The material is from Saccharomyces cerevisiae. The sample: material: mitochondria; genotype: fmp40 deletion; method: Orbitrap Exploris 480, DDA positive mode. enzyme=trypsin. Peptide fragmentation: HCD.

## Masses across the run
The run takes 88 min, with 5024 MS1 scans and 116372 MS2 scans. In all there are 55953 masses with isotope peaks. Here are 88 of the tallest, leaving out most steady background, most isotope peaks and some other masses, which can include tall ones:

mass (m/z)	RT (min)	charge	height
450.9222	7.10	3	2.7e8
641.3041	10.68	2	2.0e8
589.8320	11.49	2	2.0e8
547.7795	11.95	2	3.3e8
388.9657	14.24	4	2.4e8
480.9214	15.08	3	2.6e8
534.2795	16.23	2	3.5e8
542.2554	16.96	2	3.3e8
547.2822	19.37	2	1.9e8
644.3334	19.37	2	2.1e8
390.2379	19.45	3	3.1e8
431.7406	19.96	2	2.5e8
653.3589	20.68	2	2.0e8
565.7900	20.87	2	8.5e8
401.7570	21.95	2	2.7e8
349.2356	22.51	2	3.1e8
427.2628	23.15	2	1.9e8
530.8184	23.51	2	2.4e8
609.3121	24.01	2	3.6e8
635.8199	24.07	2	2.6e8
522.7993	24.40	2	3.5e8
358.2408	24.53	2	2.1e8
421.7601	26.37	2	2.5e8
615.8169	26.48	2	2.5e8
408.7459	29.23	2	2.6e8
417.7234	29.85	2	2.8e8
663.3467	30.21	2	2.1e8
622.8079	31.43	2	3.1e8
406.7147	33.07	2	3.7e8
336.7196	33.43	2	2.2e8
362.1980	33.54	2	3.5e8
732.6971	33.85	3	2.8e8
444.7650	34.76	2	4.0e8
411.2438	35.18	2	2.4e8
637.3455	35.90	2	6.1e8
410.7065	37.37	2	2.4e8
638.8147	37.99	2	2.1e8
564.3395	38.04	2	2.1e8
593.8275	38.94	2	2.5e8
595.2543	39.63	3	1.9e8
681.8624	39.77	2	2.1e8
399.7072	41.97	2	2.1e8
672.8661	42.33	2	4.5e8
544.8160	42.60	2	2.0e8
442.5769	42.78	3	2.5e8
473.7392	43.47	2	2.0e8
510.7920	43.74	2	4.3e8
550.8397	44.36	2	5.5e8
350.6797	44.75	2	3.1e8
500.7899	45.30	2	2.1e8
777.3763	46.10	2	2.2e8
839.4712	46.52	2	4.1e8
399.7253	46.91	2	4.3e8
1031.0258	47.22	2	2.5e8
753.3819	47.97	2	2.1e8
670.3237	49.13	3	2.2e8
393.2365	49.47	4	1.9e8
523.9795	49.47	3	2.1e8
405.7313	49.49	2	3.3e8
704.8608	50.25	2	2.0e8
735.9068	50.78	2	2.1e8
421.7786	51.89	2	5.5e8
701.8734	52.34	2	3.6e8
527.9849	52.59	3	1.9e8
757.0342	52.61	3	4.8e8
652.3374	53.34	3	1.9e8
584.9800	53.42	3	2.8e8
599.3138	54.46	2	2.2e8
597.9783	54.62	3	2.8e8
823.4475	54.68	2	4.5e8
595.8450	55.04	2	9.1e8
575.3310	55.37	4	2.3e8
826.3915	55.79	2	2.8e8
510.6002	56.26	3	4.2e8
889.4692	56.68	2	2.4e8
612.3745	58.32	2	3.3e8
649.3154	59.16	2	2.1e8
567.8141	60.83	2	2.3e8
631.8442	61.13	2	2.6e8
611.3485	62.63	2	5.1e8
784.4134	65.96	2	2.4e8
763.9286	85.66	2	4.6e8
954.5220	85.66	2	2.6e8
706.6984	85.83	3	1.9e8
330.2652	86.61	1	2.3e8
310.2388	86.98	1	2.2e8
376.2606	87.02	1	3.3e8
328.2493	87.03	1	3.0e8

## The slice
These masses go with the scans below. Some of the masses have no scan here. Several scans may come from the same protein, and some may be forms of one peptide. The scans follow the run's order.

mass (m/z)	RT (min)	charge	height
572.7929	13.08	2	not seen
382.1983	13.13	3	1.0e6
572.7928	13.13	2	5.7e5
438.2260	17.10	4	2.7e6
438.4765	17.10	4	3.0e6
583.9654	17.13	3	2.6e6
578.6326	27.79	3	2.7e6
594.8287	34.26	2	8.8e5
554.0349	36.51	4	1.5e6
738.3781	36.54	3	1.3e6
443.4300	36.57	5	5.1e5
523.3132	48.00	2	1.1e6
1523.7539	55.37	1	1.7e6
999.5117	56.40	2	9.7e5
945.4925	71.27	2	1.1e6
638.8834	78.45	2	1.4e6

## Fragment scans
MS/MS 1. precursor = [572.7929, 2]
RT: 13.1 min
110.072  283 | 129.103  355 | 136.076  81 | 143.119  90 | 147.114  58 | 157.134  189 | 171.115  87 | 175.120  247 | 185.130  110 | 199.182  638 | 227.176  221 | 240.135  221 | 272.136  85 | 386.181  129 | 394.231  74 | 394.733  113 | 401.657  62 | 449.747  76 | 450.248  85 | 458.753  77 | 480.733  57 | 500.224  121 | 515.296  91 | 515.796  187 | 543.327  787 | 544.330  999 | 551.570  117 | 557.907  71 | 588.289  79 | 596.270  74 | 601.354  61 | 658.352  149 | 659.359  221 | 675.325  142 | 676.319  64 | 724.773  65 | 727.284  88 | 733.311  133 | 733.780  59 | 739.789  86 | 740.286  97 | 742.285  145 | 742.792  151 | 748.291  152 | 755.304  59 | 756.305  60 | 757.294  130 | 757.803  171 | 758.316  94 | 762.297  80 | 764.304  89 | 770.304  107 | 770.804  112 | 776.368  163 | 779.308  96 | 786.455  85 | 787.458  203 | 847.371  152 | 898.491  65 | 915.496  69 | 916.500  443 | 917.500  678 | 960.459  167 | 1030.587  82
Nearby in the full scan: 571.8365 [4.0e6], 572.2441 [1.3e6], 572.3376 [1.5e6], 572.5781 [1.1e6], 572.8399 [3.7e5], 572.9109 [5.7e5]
Putative IDs:
* AILNHEEYR (prob. 90%)
Protein: Ubiquitin carboxyl-terminal hydrolase 16 (UBP16, Q02863)
Fragment matches: immonium H = 110.072, y1 = 175.120, a2 = 157.134, y7 = 960.459, y6 = 847.371, b2 = 185.130, immonium Y = 136.076, y4 = 596.270, y7 2+ = 480.733

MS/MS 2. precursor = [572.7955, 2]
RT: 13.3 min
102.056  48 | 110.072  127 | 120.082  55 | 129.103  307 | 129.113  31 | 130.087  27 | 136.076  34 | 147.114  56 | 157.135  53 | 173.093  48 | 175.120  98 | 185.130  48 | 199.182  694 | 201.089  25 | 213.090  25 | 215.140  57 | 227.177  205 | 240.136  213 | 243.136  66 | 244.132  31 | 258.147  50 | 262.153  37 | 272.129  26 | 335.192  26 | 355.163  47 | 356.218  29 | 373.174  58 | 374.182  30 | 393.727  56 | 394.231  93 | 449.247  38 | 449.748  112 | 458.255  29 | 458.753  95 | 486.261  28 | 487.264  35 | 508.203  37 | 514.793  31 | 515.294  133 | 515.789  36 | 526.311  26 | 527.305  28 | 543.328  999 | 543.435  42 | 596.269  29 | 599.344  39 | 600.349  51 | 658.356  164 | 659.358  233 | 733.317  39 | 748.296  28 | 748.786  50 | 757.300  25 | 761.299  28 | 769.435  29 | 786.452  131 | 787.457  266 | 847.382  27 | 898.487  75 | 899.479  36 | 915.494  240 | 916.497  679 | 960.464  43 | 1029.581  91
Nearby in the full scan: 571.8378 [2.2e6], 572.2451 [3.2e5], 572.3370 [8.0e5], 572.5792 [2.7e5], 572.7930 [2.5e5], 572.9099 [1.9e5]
Same precursor as scan 1 and at about the same time. Recurring here: that scan's b2, y1, y4, y6 and y7.
Putative IDs:
* AILNHEEYR (prob. 90%)
Protein: Ubiquitin carboxyl-terminal hydrolase 16 (UBP16, Q02863)
Fragment matches: immonium H = 110.072, y1 = 175.120, a2 = 157.135, b2 = 185.130, immonium E = 102.056, y7 = 960.464, y5 = 733.317, immonium Y = 136.076, immonium R = 129.113, y4 = 596.269, y6 = 847.382

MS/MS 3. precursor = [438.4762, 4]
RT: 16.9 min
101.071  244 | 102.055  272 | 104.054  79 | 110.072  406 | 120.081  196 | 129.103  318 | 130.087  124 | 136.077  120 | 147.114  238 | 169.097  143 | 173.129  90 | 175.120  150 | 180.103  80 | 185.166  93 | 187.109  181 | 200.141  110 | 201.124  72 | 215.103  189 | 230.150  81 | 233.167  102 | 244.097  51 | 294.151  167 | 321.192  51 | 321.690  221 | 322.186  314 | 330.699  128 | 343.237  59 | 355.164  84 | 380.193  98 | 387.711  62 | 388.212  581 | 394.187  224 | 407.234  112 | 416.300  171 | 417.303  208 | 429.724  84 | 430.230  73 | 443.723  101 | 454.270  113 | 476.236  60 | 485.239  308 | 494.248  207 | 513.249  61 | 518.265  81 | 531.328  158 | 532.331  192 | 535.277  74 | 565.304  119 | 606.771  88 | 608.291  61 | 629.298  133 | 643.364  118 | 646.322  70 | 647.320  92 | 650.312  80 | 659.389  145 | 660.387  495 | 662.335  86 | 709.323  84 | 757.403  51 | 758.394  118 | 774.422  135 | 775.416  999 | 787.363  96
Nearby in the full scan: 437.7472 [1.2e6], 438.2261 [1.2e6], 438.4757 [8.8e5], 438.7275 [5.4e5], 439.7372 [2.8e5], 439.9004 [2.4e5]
Putative IDs:
* IFHDHHVTVEQLM[Oxidation]K with an M+1 precursor (prob. 99%)
Protein: Mitochondrial protein import protein ZIM17 (ZIM17, P42844)
Fragment matches: immonium H = 110.072, y1-H2O = 129.103, b8-H2O 2+ = 485.239, immonium E = 102.055, immonium Q = 101.071, y1 = 147.114, b6 2+ = 394.187, b8 2+ = 494.248, immonium F = 120.081, y2 = 294.151, y1-NH3 = 130.087, y3 = 407.234, a2 = 233.167, b7 2+ = 443.723, b6 = 787.363, y5-NH3 = 647.320, y2-CH4SO = 230.150, y4-NH3 = 518.265, b5 = 650.312, immonium M = 104.054, y5-H2O = 646.322, b4 = 513.249, y3-CH4SO = 343.237

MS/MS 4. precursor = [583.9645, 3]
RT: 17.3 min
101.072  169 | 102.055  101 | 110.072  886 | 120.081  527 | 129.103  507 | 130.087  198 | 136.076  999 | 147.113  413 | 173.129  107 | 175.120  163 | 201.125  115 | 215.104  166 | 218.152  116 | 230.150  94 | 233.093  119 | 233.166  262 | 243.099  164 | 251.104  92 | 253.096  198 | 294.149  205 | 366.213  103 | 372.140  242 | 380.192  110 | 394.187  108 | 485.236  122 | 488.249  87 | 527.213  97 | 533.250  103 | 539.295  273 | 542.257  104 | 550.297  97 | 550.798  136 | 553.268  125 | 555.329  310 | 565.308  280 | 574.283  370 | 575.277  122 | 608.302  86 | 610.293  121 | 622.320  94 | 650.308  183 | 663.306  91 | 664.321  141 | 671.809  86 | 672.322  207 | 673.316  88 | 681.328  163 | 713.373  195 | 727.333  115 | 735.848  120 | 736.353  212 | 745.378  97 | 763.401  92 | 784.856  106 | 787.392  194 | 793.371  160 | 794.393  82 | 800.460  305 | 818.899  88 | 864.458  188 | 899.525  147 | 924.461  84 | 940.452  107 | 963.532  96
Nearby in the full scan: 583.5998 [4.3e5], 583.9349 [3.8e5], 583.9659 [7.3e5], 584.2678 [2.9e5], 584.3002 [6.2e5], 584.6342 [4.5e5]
Putative IDs:
* IFHDHHVTVEQLM[Oxidation]K (prob. 99%)
Protein: Mitochondrial protein import protein ZIM17 (ZIM17, P42844)
Fragment matches: immonium H = 110.072, immonium F = 120.081, y1-H2O = 129.103, y1 = 147.113, y7-CH4SO = 800.460, a2 = 233.166, y12-H2O 2+ = 736.353, b11 2+ = 672.322, y2 = 294.149, y1-NH3 = 130.087, y12-CH4SO 2+ = 713.373, y7 = 864.458, b5 = 650.308, immonium Q = 101.072, b13-H2O 2+ = 793.371, y8-CH4SO = 899.525, y5 = 664.321, y9 2+ = 550.798, b8-H2O 2+ = 485.236, b6 2+ = 394.187, immonium E = 102.055, internal-HDHH = 527.213, y12 2+ = 745.378, y8 = 963.532, y2-CH4SO = 230.150, y6 = 763.401, y13 2+ = 818.899, b10 2+ = 608.302

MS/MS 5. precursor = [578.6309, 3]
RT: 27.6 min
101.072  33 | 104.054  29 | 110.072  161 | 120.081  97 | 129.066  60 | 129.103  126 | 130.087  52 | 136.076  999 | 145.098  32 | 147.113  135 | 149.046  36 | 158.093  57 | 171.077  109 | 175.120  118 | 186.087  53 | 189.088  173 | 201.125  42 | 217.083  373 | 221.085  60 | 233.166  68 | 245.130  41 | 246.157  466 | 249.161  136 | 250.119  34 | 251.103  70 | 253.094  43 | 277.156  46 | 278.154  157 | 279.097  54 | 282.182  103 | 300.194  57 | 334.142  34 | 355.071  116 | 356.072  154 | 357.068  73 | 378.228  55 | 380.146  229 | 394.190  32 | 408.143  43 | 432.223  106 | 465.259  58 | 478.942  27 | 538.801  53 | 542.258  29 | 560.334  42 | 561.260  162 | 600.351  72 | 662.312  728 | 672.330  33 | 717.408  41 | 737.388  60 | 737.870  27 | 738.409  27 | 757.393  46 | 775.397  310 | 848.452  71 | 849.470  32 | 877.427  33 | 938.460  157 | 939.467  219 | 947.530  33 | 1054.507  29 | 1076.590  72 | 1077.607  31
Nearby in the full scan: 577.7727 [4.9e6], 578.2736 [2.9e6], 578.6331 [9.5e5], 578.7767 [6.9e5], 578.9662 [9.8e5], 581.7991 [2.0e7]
Compared with scan 4, this peptide measures about 16.00 Da lighter. Recurring here: that scan's b6 2+, b11 2+ and y1. Shifted by that mass: scan 4's y2 to 278.154, y7 to 848.452, y8 to 947.530.
Putative IDs:
* IFHDHHVTVEQLMK (prob. 90%)
Protein: Mitochondrial protein import protein ZIM17 (ZIM17, P42844)
Fragment matches: immonium H = 110.072, y2 = 278.154, y1 = 147.113, y1-H2O = 129.103, immonium F = 120.081, y7 = 848.452, a2 = 233.166, y8-H2O 2+ = 465.259, y1-NH3 = 130.087, immonium Q = 101.072, y8 = 947.530, b11 2+ = 672.330, b6 2+ = 394.190, immonium M = 104.054
Likely interfering peptide: TDYLTEADAR (2+), giving y1 = 175.120, b2 = 217.083, y2 = 246.157, b3 = 380.146, y4 = 432.223, y6 = 662.312, y7 = 775.397, y8 = 938.460

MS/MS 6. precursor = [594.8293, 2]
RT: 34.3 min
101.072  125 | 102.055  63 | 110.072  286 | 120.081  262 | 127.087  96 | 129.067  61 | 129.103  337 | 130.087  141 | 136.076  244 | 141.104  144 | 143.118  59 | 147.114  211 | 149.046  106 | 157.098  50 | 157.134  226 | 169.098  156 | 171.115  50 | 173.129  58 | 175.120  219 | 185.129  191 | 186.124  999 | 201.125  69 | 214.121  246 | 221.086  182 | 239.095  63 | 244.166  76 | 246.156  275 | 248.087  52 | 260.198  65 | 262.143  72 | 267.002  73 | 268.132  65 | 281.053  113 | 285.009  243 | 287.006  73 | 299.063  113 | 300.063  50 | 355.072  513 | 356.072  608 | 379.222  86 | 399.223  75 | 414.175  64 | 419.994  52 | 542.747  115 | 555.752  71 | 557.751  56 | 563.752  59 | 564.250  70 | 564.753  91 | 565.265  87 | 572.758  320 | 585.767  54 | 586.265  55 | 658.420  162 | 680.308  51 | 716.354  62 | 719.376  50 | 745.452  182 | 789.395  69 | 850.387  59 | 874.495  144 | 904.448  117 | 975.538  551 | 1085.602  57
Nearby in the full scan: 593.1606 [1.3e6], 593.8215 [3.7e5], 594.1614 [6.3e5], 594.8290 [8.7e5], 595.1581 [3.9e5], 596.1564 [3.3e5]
Putative IDs:
* NVTESPTSLIK (prob. 99%)
Protein: Ubiquitin carboxyl-terminal hydrolase 16 (UBP16, Q02863)
Fragment matches: a2 = 186.124, y9 = 975.538, y1-H2O = 129.103, b2 = 214.121, y1 = 147.114, y7 = 745.452, y6 = 658.420, y8 = 874.495, y1-NH3 = 130.087, y2 = 260.198, immonium E = 102.055

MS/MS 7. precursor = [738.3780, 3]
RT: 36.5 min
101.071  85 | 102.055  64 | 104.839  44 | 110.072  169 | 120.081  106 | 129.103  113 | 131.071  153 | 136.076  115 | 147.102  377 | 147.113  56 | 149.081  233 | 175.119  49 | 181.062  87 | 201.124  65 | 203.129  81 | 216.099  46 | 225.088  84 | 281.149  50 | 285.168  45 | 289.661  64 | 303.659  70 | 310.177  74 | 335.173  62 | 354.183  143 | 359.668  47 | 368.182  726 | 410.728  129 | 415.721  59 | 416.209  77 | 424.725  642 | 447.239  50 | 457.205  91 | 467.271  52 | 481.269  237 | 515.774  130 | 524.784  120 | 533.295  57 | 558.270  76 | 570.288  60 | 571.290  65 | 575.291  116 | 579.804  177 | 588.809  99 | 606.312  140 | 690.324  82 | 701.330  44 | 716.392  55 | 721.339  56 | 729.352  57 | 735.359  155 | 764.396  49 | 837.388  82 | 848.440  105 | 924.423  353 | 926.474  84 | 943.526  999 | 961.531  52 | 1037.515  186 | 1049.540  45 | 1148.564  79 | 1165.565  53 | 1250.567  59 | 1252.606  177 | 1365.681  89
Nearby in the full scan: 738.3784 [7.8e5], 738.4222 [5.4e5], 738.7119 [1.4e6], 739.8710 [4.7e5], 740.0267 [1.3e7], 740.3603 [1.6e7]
Putative IDs:
* QRPSHELLSQLSFDQHYK (prob. 99%)
Protein: [Pyruvate dehydrogenase (acetyl-transferring)] kinase 1, mitochondrial (PKP1, P40530)
Fragment matches: b8-H2O = 943.526, b6 2+ = 368.182, b7 2+ = 424.725, y7 = 924.423, b8 2+ = 481.269, y8 = 1037.515, y10 = 1252.606, b10-H2O 2+ = 579.804, immonium H = 110.072, b6 = 735.359, b5 = 606.312, b9-H2O 2+ = 515.774, b9 2+ = 524.784, y4 = 575.291, immonium Y = 136.076, y1-H2O = 129.103, immonium F = 120.081, b7 = 848.440, b10 2+ = 588.809, y11 = 1365.681, a1 = 101.071, y6 = 837.388, y5 = 690.324, b7-NH3 2+ = 416.209, y4-NH3 = 558.270, y2 = 310.177, b5 2+ = 303.659, internal-LS = 201.124, immonium E = 102.055, b7-H2O 2+ = 415.721, y1 = 147.113, y9 = 1165.565, b8 = 961.531, y3 = 447.239, b6-NH3 2+ = 359.668, internal-SQ = 216.099, b2 = 285.168

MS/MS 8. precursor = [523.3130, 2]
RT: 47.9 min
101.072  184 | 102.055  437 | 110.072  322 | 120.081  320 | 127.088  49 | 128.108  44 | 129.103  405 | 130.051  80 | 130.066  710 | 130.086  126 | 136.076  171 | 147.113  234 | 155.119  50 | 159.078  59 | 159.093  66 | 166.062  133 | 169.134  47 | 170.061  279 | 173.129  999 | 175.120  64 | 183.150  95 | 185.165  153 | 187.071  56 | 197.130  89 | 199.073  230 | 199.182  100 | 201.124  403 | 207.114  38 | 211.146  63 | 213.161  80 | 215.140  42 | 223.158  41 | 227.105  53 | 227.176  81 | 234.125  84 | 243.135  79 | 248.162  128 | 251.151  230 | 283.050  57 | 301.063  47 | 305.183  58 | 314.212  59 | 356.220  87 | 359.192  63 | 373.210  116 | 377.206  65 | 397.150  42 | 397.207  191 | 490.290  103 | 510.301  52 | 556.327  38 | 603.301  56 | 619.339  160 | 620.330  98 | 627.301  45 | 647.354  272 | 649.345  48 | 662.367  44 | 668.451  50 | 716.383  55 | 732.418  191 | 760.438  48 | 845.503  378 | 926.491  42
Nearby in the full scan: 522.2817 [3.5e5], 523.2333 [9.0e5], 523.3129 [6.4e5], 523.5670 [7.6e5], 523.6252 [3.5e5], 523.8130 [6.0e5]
Putative IDs:
* TVLLELETK (prob. 99%)
Protein: Ubiquitin carboxyl-terminal hydrolase 16 (UBP16, Q02863)
Fragment matches: a2 = 173.129, immonium E = 102.055, y1-H2O = 129.103, b2 = 201.124, y7 = 845.503, y1 = 147.113, y6 = 732.418, y5 = 619.339, y2 = 248.162, y1-NH3 = 130.086, y4 = 490.290, internal-LLE = 356.220, y3 = 377.206, y3-H2O = 359.192, b3 = 314.212

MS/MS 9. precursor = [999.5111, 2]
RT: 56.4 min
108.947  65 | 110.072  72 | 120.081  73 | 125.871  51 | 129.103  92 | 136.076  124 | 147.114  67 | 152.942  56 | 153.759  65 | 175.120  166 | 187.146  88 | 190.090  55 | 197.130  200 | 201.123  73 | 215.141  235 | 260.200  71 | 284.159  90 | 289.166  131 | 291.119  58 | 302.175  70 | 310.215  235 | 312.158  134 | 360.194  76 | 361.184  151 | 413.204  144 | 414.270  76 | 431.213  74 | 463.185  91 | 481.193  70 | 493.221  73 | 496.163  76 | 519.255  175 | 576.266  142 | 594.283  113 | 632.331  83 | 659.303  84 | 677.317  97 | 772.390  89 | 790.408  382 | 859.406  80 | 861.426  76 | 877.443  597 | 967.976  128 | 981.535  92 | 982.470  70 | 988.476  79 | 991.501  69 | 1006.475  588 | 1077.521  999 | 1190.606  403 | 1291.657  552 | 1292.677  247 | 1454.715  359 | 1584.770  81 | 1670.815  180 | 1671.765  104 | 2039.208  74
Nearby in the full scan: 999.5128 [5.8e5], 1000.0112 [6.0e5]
Putative IDs:
* ITLSEYTLAESGTITENR (prob. 99%)
Protein: Ubiquitin carboxyl-terminal hydrolase 16 (UBP16, Q02863)
Fragment matches: y10 = 1077.521, y8 = 877.443, y9 = 1006.475, y12 = 1291.657, y11 = 1190.606, y7 = 790.408, y13 = 1454.715, b2 = 215.141, b3-H2O = 310.215, b2-H2O = 197.130, y15 = 1670.815, y4 = 519.255, y1 = 175.120, y2 = 289.166, immonium Y = 136.076, internal-TLS-H2O = 284.159, y7-H2O = 772.390, a2 = 187.146, y5 = 632.331, y9-H2O = 988.476, internal-TLSE = 431.213, internal-LS = 201.123, internal-TLS = 302.175, internal-SEYT = 481.193

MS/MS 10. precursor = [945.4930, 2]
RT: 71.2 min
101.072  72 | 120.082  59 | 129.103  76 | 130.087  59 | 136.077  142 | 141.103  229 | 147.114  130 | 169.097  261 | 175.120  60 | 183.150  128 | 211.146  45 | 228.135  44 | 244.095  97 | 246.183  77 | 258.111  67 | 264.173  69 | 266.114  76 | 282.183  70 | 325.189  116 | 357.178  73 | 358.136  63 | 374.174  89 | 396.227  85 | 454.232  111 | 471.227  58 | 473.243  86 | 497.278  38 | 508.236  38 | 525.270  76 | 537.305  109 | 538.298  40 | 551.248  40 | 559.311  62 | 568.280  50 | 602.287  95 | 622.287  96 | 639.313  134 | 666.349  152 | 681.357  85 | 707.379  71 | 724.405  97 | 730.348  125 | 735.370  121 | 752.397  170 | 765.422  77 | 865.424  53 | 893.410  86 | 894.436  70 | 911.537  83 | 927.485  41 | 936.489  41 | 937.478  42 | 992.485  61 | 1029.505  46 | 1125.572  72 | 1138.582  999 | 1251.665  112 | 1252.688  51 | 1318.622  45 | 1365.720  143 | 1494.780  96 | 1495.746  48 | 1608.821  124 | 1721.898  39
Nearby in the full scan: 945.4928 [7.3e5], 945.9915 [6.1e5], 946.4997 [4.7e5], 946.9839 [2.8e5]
Putative IDs:
* APINENLPFEVEQYVK (prob. 99%)
Protein: Ubiquitin carboxyl-terminal hydrolase 16 (UBP16, Q02863)
Fragment matches: y9 = 1138.582, b2 = 169.097, a2 = 141.103, b7 = 752.397, y5 = 666.349, y11 = 1365.720, immonium Y = 136.077, b6 = 639.313, y1 = 147.114, internal-PI-CO = 183.150, internal-PFEVEQ = 730.348, y13 = 1608.821, b7-NH3 = 735.370, internal-PIN = 325.189, y10 = 1251.665, internal-PINE = 454.232, y4 = 537.305, internal-NE = 244.095, a7 = 724.405, b6-NH3 = 622.287, y12 = 1494.780, internal-PFEVE = 602.287, internal-PFE = 374.174, internal-PFEV = 473.243, b4 = 396.227, internal-PINENL = 681.357, y6 = 765.422, y2 = 246.183, b5 = 525.270, y1-H2O = 129.103, internal-INE = 357.178, b10 = 1125.572, immonium Q = 101.072, b3 = 282.183, b3-H2O = 264.173, internal-EQ = 258.111, internal-NEN = 358.136, y1-NH3 = 130.087, immonium F = 120.082, internal-INEN = 471.227, internal-PINEN = 568.280, internal-PI = 211.146, internal-IN = 228.135, p-H2O 2+ = 936.489, y14 = 1721.898, b5-NH3 = 508.236, a5 = 497.278

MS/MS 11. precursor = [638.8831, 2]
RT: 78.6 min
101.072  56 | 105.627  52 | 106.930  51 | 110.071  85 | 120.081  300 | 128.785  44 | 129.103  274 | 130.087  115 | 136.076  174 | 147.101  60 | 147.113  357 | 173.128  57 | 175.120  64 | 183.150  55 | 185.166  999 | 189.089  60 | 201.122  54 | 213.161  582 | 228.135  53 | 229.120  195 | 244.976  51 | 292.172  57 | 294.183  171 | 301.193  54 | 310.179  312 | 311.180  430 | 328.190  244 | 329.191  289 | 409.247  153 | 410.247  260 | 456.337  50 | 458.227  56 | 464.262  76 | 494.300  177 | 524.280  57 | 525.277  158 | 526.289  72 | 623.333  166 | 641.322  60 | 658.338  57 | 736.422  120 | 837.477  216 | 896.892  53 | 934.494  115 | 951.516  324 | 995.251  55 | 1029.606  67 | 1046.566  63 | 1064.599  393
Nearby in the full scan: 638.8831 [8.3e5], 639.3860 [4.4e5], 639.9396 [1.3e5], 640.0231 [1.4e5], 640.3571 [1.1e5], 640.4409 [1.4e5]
Putative IDs:
* IVINTLESIFK (prob. 99%)
Protein: Ubiquitin carboxyl-terminal hydrolase 16 (UBP16, Q02863)
Fragment matches: a2 = 185.166, b2 = 213.161, y9 = 1064.599, y1 = 147.113, y8 = 951.516, immonium F = 120.081, y1-H2O = 129.103, y7 = 837.477, y4 = 494.300, y2 = 294.183, y5 = 623.333, y6 = 736.422, y8-NH3 = 934.494, y1-NH3 = 130.087, internal-SI-CO = 173.128, internal-NTLE = 458.227, internal-SI = 201.122, internal-IN = 228.135

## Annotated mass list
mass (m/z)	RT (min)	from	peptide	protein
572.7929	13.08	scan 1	AILNHEEYR	UBP16
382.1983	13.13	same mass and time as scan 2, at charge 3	AILNHEEYR	UBP16
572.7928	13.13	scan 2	AILNHEEYR	UBP16
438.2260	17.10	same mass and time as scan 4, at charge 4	IFHDHHVTVEQLM[Oxidation]K	ZIM17
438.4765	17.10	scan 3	IFHDHHVTVEQLM[Oxidation]K with an M+1 precursor	ZIM17
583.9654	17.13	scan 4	IFHDHHVTVEQLM[Oxidation]K	ZIM17
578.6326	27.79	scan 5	IFHDHHVTVEQLMK	ZIM17
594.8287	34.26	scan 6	NVTESPTSLIK	UBP16
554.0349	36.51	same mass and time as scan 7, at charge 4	QRPSHELLSQLSFDQHYK	PKP1
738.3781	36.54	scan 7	QRPSHELLSQLSFDQHYK	PKP1
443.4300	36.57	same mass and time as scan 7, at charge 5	QRPSHELLSQLSFDQHYK	PKP1
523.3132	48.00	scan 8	TVLLELETK	UBP16
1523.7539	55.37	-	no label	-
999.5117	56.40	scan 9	ITLSEYTLAESGTITENR	UBP16
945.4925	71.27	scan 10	APINENLPFEVEQYVK	UBP16
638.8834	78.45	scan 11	IVINTLESIFK	UBP16

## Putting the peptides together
- Scans 1, 2, 6, 8, 9, 10 and 11: 6 peptides of Ubiquitin carboxyl-terminal hydrolase 16 (UBP16, Q02863). These scans cover residues 6-16, 86-94, 150-160, 268-276, 299-314 and 370-387 of its 499 residues.